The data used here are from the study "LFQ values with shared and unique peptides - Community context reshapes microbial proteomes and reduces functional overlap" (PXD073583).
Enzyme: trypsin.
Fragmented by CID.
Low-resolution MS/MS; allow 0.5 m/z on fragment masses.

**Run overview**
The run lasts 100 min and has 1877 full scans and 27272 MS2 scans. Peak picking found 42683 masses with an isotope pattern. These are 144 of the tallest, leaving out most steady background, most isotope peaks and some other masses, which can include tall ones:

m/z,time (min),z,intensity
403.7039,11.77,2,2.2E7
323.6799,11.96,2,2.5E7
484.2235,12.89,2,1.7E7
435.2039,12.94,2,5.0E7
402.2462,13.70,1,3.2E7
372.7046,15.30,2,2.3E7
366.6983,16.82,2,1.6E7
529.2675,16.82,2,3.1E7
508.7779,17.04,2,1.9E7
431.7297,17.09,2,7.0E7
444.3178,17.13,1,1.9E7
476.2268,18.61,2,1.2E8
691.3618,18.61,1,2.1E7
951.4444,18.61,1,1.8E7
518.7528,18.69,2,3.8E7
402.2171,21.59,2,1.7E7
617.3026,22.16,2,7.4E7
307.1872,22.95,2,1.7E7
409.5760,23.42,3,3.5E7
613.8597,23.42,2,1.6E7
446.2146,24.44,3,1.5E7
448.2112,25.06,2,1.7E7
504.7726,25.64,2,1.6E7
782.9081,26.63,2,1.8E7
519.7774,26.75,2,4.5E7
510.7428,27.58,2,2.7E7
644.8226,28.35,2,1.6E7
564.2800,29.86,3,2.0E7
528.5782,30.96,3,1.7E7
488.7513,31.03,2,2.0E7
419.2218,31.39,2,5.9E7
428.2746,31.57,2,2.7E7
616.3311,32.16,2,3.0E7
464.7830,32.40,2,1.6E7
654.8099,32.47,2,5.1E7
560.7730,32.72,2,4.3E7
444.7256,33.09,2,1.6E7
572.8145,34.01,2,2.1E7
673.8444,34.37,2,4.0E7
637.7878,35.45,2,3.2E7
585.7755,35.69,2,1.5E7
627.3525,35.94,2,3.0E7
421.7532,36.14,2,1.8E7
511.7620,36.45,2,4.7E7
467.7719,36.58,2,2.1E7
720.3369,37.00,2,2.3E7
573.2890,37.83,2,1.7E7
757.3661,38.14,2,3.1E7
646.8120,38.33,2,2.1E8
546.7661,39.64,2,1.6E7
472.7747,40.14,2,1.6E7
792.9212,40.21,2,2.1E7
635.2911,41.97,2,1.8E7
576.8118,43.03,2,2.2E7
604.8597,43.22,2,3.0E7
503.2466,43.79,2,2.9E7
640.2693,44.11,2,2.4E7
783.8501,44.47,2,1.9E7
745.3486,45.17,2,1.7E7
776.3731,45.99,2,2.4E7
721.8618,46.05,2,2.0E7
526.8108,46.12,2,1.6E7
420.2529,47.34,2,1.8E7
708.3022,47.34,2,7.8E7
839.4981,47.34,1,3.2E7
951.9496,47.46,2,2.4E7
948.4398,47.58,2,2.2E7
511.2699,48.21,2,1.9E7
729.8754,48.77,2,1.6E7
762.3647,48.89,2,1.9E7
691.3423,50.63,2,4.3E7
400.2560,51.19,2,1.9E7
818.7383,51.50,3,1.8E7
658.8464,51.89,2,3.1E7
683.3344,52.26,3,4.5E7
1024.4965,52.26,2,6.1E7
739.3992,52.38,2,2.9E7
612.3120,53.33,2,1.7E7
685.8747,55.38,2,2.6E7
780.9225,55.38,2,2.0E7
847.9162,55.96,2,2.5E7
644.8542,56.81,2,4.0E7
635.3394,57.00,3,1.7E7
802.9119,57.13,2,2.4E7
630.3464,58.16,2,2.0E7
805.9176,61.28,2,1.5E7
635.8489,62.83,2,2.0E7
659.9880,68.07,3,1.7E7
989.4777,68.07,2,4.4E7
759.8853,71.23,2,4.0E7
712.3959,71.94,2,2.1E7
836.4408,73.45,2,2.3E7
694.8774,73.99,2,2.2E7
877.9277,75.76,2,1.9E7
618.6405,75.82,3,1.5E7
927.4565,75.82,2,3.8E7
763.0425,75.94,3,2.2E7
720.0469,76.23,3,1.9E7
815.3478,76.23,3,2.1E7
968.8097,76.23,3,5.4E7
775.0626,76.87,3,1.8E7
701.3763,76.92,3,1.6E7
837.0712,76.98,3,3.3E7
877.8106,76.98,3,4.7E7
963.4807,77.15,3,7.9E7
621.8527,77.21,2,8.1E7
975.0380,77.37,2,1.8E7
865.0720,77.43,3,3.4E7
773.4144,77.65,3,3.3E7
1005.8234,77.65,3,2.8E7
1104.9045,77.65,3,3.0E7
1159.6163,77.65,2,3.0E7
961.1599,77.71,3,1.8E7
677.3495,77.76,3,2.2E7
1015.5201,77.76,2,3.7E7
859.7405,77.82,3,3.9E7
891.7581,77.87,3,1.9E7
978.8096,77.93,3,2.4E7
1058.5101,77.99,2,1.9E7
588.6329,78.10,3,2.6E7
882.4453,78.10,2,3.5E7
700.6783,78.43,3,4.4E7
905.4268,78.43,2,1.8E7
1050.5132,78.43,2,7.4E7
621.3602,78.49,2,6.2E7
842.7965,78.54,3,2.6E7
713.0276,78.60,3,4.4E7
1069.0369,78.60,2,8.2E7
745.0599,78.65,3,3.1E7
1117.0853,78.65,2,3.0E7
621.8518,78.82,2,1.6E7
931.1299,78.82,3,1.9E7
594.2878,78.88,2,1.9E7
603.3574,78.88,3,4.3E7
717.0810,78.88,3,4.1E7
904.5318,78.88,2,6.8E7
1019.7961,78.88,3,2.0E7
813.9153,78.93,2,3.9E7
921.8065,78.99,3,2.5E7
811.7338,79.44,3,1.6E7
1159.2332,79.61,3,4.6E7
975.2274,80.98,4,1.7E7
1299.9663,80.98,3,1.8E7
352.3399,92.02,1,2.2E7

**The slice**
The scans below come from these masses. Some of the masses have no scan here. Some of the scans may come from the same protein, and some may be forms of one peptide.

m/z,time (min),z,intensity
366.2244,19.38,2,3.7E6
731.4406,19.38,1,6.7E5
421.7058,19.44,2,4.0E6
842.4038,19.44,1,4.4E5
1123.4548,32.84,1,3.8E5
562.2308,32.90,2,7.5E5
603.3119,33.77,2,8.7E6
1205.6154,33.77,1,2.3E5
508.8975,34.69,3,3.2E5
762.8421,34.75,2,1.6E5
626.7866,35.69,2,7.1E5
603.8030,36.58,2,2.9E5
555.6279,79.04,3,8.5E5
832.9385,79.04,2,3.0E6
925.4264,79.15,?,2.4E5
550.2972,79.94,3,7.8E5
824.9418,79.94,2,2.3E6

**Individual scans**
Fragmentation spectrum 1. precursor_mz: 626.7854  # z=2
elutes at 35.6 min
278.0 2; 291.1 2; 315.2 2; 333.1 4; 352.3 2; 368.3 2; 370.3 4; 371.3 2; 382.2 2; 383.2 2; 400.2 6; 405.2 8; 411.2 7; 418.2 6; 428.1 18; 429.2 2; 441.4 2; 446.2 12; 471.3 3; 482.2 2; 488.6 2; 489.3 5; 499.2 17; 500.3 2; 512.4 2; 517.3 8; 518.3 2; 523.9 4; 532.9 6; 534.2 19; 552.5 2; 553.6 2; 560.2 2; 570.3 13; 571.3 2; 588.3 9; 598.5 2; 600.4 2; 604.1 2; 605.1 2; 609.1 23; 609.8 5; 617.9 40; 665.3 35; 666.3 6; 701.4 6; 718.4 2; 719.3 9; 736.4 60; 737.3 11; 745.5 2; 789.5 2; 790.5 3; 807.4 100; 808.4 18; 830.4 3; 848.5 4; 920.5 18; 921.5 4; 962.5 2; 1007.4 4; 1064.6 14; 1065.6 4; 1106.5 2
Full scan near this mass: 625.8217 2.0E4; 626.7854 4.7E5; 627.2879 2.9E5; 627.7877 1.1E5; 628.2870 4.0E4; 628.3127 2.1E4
Fragment ions:
mz,ion
807.4,y8+
736.4,y7+
617.9,parent-H2O++
665.3,y6+
534.2,y5+
920.5,y9+
428.1,b5-H2O+
808.4,y8+ 13C
499.2,b6-H2O+
1064.6,y11+
570.3,b7-H2O+
446.2,b5+
737.3,y7+ 13C
588.3,b7+
719.3,b8+
517.3,b6+
405.2,y4+
701.4,b8-H2O+
666.3,y6+ 13C
418.2,a5+
532.9,y11++
489.3,a6+
921.5,y9+ 13C
1065.6,y11+ 13C
333.1,b4+
848.5,b9+
1007.4,y10+
830.4,b9-H2O+
315.2,b4-H2O+
500.3,b6-H2O+ 13C
598.5,y12++
1106.5,b12+
518.3,b6+ 13C
718.4,y7-H2O+
429.2,b5-H2O+ 13C
291.1,y3+
Interpretation: GMGSIAAMENGSK
How sure: likely, 80%
Could also be: GMGSLAAMENGSK - long shot, 15%

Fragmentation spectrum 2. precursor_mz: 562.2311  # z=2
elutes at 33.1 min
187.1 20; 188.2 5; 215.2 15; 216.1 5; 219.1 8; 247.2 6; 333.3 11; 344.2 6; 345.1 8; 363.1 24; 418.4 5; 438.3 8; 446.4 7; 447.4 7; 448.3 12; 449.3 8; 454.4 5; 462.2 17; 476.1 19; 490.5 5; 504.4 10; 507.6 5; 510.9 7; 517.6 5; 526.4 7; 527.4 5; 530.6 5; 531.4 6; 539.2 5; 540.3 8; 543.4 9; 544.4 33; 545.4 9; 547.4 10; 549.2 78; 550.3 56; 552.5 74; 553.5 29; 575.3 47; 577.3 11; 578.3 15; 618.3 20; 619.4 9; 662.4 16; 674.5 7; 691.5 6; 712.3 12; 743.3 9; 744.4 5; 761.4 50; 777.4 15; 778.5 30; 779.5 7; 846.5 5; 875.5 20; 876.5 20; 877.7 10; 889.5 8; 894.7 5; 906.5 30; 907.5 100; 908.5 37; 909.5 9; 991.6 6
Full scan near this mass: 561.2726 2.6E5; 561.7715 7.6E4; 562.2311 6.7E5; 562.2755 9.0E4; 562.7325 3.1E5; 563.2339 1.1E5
Fragment ions:
mz,ion
549.2,y5+
761.4,b7+
575.3,b5+
363.1,y3+
462.2,y4+
662.4,b6+
712.3,y6+
743.3,b7-H2O+
345.1,y3-H2O+
991.6,b9+
531.4,y5-H2O+
Interpretation: EAPNYSVDDN
How sure: very likely, 95%

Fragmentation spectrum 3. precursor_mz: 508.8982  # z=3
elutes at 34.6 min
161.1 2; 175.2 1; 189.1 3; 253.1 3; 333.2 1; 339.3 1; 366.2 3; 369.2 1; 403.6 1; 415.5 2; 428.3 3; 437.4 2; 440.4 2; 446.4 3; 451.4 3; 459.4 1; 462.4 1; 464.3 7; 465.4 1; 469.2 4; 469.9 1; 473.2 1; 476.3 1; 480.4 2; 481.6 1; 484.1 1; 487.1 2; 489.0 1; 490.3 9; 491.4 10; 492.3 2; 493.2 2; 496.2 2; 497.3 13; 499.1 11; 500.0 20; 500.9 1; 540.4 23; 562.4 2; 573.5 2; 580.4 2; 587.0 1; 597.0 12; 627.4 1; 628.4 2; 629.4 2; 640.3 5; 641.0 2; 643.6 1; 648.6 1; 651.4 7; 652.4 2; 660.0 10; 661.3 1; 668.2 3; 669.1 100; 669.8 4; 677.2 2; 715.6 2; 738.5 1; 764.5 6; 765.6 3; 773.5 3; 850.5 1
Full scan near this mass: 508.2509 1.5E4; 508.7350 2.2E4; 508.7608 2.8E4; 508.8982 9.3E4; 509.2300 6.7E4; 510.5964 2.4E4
Fragment ions:
mz,ion
669.1,y13++
540.4,y10++
597.0,y11++
499.1,b6-H2O+
660.0,y13-H2O++
490.3,y14+++
640.3,y12++
469.2,y8++
253.1,y4++
189.1,b2+
428.3,b5-H2O+
Interpretation: GMGSIAAMEN(+0.98)GSKDR
How sure: very likely, 90%
Could also be: GMGSLAAMEN(+0.98)GSKDR - long shot, 5%

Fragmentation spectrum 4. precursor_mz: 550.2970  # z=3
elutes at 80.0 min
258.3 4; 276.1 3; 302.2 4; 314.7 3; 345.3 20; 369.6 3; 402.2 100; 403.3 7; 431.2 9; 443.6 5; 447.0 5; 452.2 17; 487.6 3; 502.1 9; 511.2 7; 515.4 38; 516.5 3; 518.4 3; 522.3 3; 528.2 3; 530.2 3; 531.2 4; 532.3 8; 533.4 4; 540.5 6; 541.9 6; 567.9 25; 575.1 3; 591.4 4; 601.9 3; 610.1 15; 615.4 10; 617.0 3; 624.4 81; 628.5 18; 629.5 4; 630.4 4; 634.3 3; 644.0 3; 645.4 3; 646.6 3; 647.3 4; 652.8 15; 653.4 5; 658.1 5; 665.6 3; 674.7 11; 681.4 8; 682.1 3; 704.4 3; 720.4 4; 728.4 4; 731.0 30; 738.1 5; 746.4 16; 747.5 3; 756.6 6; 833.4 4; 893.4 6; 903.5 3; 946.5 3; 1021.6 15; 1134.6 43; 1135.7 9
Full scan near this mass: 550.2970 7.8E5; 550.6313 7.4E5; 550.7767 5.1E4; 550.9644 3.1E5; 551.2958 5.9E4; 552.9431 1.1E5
Fragment ions:
mz,ion
402.2,y4+
624.4,b11++
1134.6,b10+
515.4,y5+
731.0,y13++
567.9,b10++
345.3,y3+
628.5,y6+
452.2,y8++
746.4,b7+
1021.6,b9+
652.8,b12++
610.1,y11++
674.7,y12++
615.4,b11-H2O++
431.2,b4+
1135.7,b10+ 13C
502.1,y9++
681.4,b13++
756.6,y7+
893.4,b8+
738.1,b14++
728.4,b7-H2O+
647.3,b6+
302.2,b3+
629.5,y6+ 13C
516.5,y5+ 13C
314.7,y6++
528.2,b5-H2O+
747.5,b7+ 13C
Interpretation: GMLEDTVFQLIGGLR
How sure: near certain, 99%

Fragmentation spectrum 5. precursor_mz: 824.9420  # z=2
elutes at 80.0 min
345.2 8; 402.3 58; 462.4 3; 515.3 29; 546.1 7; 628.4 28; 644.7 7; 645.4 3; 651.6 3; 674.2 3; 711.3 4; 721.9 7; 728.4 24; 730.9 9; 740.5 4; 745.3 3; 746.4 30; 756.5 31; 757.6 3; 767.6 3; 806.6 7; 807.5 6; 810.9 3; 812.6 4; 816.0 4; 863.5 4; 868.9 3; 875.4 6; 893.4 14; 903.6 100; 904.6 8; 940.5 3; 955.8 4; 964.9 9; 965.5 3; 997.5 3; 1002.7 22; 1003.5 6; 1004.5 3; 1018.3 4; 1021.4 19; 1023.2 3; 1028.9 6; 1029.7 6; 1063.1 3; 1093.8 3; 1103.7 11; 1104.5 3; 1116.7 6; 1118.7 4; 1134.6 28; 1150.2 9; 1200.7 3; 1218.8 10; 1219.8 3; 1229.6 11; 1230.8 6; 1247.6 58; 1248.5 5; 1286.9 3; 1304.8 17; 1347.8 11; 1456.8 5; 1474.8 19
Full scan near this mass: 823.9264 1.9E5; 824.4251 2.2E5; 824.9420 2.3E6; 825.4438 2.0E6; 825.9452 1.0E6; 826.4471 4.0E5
The same neutral mass as scan 4, at another charge and at about the same time. Shared peaks include scan 4's b9+, b10+, y3+, y4+, y5+, y6+, y7+ and y13++.
Fragment ions:
mz,ion
903.6,y8+
1247.6,b11+
402.3,y4+
756.5,y7+
746.4,b7+
515.3,y5+
628.4,y6+
1134.6,b10+
728.4,b7-H2O+
1002.7,y9+
1474.8,b14+
1021.4,b9+
1304.8,b12+
893.4,b8+
1229.6,b11-H2O+
1347.8,y12+
1103.7,y10+
1218.8,y11+
730.9,y13++
904.6,y8+ 13C
345.2,y3+
875.4,b8-H2O+
1116.7,b10-H2O+
1248.5,b11+ 13C
1456.8,b14-H2O+
816.0,parent-H2O++
1200.7,y11-H2O+
1219.8,y11+ 13C
1104.5,y10+ 13C
757.6,y7+ 13C
Interpretation: GMLEDTVFQLIGGLR
How sure: near certain, 99%

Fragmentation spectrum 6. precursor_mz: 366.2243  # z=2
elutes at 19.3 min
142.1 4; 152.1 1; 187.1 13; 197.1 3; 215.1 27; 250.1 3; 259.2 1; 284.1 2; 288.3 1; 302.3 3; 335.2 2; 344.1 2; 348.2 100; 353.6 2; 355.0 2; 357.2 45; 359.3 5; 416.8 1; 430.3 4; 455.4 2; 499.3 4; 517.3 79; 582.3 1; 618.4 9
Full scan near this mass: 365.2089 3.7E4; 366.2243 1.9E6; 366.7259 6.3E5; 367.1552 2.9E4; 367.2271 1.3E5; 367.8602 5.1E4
Fragment ions:
mz,ion
517.3,y5+
357.2,parent-H2O++
215.1,b2+
187.1,a2+
618.4,y6+
359.3,y3+
499.3,y5-H2O+
430.3,y4+
197.1,b2-H2O+
250.1,y5-H2O++
302.3,b3+
288.3,y2+
Interpretation: ITSAALR
How sure: near certain, 99%

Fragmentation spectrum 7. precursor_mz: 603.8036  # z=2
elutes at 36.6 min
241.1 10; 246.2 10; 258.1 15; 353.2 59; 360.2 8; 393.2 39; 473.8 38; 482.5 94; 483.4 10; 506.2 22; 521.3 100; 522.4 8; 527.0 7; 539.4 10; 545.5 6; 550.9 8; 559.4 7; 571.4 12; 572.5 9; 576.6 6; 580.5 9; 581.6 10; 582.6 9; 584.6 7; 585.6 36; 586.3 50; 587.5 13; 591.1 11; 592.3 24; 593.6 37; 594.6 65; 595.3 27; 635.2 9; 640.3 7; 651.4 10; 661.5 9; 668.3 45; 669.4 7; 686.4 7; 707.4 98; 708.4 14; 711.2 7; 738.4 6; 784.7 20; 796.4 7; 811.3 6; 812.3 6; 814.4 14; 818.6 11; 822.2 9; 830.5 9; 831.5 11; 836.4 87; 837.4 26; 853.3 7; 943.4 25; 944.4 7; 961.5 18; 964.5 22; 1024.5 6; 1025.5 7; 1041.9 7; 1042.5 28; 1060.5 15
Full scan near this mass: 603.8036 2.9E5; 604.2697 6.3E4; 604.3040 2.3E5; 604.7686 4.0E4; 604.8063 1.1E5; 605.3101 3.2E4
Fragment ions:
mz,ion
521.3,y4+
707.4,y6+
836.4,y7+
594.6,parent-H2O++
353.2,b3-H2O+
668.3,b6-H2O+
393.2,y3+
1042.5,b9-H2O+
837.4,y7+ 13C
943.4,b8-H2O+
592.3,y5+
964.5,y8+
961.5,b8+
1060.5,b9+
708.4,y6+ 13C
814.4,b7+
246.2,y2+
539.4,y9++
522.4,y4+ 13C
686.4,b6+
796.4,b7-H2O+
Interpretation: ELQEN(+0.98)AQFVK
How sure: very likely, 95%

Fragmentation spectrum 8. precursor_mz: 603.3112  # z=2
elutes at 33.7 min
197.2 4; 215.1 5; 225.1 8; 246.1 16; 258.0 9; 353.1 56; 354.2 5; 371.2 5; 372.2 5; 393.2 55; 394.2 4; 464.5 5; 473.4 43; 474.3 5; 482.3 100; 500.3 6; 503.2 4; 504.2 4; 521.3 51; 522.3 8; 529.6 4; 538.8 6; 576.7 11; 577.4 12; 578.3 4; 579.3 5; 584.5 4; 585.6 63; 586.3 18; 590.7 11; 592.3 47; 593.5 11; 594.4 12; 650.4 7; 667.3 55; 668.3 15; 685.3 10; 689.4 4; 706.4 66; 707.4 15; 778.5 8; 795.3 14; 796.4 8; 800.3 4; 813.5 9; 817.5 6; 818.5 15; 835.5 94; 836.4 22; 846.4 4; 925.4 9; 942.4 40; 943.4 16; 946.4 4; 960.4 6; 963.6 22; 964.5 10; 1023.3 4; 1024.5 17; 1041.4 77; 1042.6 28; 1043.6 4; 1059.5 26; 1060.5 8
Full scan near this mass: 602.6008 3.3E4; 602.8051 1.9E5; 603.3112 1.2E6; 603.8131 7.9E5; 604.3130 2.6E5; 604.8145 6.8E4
Compared with scan 7, this peptide measures about 0.98 Da lighter. Recurring here: that scan's y2+, y3+, y4+ and y5+.
Fragment ions:
mz,ion
482.3,y8++ or b4-H2O+
835.5,y7+
1041.4,b9-H2O+
706.4,y6+
353.1,b3-H2O+
667.3,b6-H2O+
393.2,y3+
521.3,y4+
592.3,y5+
942.4,b8-H2O+
1042.6,b9-H2O+ 13C
1059.5,b9+
836.4,y7+ 13C
963.6,y8+
586.3,a5+
246.1,y2+
818.5,y7-NH3+
707.4,y6+ 13C
795.3,b7-H2O+
594.4,parent-H2O++
593.5,y5+ 13C
964.5,y8+ 13C
685.3,b6+
813.5,b7+
225.1,b2-H2O+
522.3,y4+ 13C
1060.5,b9+ 13C
960.4,b8+
817.5,y7-H2O+
538.8,y9++
500.3,b4+
215.1,a2+
371.2,b3+
394.2,y3+ 13C
946.4,y8-NH3+
689.4,y6-NH3+
504.2,y4-NH3+
Interpretation: ELQENAQFVK
How sure: near certain, 99%

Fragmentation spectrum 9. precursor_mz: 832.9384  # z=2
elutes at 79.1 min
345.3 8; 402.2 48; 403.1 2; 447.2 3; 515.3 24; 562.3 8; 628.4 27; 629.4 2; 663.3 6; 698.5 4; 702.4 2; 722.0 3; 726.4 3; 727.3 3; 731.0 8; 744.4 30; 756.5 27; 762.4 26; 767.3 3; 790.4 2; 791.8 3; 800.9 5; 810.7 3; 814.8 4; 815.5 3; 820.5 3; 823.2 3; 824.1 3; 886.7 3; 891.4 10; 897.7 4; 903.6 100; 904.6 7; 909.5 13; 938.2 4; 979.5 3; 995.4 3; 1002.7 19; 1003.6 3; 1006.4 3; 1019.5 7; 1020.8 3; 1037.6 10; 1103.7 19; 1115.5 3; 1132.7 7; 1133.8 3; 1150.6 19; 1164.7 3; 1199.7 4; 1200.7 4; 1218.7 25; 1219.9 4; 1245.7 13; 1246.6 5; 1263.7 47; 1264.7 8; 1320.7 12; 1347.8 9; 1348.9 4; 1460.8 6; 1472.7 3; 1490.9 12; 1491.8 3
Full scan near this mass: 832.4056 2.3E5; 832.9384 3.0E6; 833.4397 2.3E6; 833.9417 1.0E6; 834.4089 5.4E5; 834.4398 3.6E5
Against scan 5, this peptide measures about 15.99 Da heavier. The peaks in common include scan 5's y6+, y7+, y8+, y9+, y10+, y11+, y12+ and y13++. Shifted by that mass: that scan's b7+ to 762.4, b8+ to 909.5, b9+ to 1037.6, b10+ to 1150.6, b11+ to 1263.7.
Fragment ions:
mz,ion
903.6,y8+
402.2,y4+
1263.7,b11+
744.4,b7-H2O+
628.4,y6+
756.5,y7+
762.4,b7+
1218.7,y11+
515.3,y5+
1103.7,y10+
1002.7,y9+
1150.6,b10+
1245.7,b11-H2O+
909.5,b8+
1320.7,b12+
1490.9,b14+
891.4,b8-H2O+
1037.6,b9+
1347.8,y12+
562.3,b5+
731.0,y13++
1264.7,b11+ 13C
345.3,y3+
904.6,y8+ 13C
1132.7,b10-H2O+
1019.5,b9-H2O+
663.3,b6+
1460.8,y13+
1219.9,y11+ 13C
1348.9,y12+ 13C
447.2,b4+
824.1,parent-H2O++
1472.7,b14-H2O+
1133.8,b10-H2O+ 13C
1003.6,y9+ 13C
1491.8,b14+ 13C
629.4,y6+ 13C
403.1,y4+ 13C
Interpretation: GM(+15.99)LEDTVFQLIGGLR
How sure: near certain, 99%

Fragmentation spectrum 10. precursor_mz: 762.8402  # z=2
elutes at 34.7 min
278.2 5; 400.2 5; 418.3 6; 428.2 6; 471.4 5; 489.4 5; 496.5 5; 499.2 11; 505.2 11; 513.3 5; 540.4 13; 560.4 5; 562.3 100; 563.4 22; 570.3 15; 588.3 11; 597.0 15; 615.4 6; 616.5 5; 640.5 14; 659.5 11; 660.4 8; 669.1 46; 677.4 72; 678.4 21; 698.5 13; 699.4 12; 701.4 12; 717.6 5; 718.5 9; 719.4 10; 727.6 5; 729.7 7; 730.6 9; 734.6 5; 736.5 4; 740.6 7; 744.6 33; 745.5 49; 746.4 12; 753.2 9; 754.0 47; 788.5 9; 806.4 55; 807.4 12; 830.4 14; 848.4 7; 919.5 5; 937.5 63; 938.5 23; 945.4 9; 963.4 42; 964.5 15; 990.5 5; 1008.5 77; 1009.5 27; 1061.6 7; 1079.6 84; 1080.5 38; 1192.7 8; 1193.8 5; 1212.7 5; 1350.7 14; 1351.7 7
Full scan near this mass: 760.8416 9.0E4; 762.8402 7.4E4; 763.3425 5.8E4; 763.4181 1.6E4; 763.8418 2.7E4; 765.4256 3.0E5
The same neutral mass as scan 3, at another charge and at about the same time. Recurring here: scan 3's y10++, y11++, y12++ and y13++.
Fragment ions:
mz,ion
562.3,y5+
1079.6,y10+
1008.5,y9+
677.4,y6+
937.5,y8+
806.4,y7+
754.0,parent-H2O++
669.1,y13++
963.4,b10+
1080.5,y10+ 13C
1009.5,y9+ 13C
938.5,y8+ 13C
563.4,y5+ 13C
678.4,y6+ 13C
570.3,b7-H2O+
597.0,y11++
964.5,b10+ 13C
830.4,b9-H2O+
1350.7,b14+
640.5,y12++
540.4,y10++
807.4,y7+ 13C
701.4,b8-H2O+
505.2,y4+ or y9++
588.3,b7+
499.2,b6-H2O+
719.4,b8+
945.4,b10-H2O+
788.5,y7-H2O+
1192.7,y11+
1351.7,b14+ 13C
1061.6,y10-H2O+
848.4,b9+
428.2,b5-H2O+
400.2,y3-H2O+
990.5,y9-H2O+
734.6,y14++
560.4,a7+
489.4,a6+
919.5,y8-H2O+
1193.8,y11+ 13C
Interpretation: GMGSIAAMEN(+0.98)GSKDR
How sure: very likely, 90%
Could also be: GMGSLAAMEN(+0.98)GSKDR - long shot, 5%

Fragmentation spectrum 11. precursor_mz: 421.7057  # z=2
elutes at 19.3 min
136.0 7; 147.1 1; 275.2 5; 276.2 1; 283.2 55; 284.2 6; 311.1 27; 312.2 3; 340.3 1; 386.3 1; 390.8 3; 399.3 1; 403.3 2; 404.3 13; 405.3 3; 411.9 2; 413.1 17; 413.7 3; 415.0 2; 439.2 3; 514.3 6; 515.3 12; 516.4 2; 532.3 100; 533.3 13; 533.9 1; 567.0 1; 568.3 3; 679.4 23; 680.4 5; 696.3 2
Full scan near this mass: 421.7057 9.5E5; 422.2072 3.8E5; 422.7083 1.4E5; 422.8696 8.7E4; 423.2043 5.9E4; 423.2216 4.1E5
Fragment ions:
mz,ion
532.3,y5+
283.2,a2+
311.1,b2+
679.4,y6+
533.3,y5+ 13C
404.3,y4+
515.3,y5-NH3+
514.3,y5-H2O+
275.2,y3+
680.4,y6+ 13C
568.3,b4+
439.2,b3+
405.3,y4+ 13C
696.3,b6+
516.4,y5-NH3+ 13C
Interpretation: YFQEGAK
How sure: near certain, 99%

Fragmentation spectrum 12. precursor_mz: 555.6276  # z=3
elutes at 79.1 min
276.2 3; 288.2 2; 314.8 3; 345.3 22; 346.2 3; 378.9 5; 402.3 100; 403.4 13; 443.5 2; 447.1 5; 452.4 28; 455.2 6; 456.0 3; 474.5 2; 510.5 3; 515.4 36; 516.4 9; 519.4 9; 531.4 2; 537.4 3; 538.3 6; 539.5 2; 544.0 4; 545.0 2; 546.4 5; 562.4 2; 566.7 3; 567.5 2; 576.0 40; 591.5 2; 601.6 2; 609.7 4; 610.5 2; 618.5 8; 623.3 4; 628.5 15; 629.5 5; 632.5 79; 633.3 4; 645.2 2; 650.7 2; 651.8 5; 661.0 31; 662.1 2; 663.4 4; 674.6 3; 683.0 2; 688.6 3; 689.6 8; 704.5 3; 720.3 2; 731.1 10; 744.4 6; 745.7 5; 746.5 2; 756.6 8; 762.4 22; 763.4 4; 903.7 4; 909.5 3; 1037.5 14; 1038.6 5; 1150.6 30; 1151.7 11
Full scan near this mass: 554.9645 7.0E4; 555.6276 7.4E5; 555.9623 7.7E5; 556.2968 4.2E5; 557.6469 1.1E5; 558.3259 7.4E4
Same neutral mass as scan 9, at another charge and at about the same time. The peaks in common include that scan's b10+, y3+, y4+, y5+, y6+, y7+, y8+ and y13++.
Fragment ions:
mz,ion
402.3,y4+
632.5,b11++
576.0,b10++
515.4,y5+
661.0,b12++
1150.6,b10+
452.4,y8++
762.4,b7+
345.3,y3+
628.5,y6+
1037.5,b9+
403.4,y4+ 13C
1151.7,b10+ 13C
731.1,y13++
516.4,y5+ 13C
519.4,b9++
756.6,y7+
689.6,b13++
744.4,b7-H2O+
1038.6,b9+ 13C
378.9,y7++
629.5,y6+ 13C
763.4,b7+ 13C
663.4,b6+
903.7,y8+
909.5,b8+
314.8,y6++
674.6,y12++
288.2,y2+
Interpretation: GM(+15.99)LEDTVFQLIGGLR
How sure: near certain, 99%

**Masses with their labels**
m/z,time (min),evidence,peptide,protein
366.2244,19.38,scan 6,ITSAALR,guaB
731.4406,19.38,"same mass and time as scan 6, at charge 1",ITSAALR,guaB
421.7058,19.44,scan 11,YFQEGAK,guaB
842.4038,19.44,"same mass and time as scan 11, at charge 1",YFQEGAK,guaB
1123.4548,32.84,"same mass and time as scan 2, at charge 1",EAPNYSVDDN,guaB
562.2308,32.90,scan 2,EAPNYSVDDN,guaB
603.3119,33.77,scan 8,ELQENAQFVK,guaB
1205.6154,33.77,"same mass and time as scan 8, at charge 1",ELQENAQFVK,guaB
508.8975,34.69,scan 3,GMGSIAAMEN(+0.98)GSKDR,guaB
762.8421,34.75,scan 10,GMGSIAAMEN(+0.98)GSKDR,guaB
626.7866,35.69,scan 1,GMGSIAAMENGSK (I or L uncertain),guaB
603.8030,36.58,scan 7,ELQEN(+0.98)AQFVK,guaB
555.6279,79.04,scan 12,GM(+15.99)LEDTVFQLIGGLR,guaB
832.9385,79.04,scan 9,GM(+15.99)LEDTVFQLIGGLR,guaB
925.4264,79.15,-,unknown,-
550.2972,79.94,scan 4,GMLEDTVFQLIGGLR,guaB
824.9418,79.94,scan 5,GMLEDTVFQLIGGLR,guaB

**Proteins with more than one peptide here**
- Scans 1, 2, 3, 4, 5, 6, 7, 8, 9, 10, 11 and 12: 7 peptides of Inosine-5'-monophosphate dehydrogenase (guaB, A0A1M6F4A8, Butyrivibrio fibrisolvens). These scans cover residues 385-406, 421-435, 448-464 and 476-485 of its 485 residues.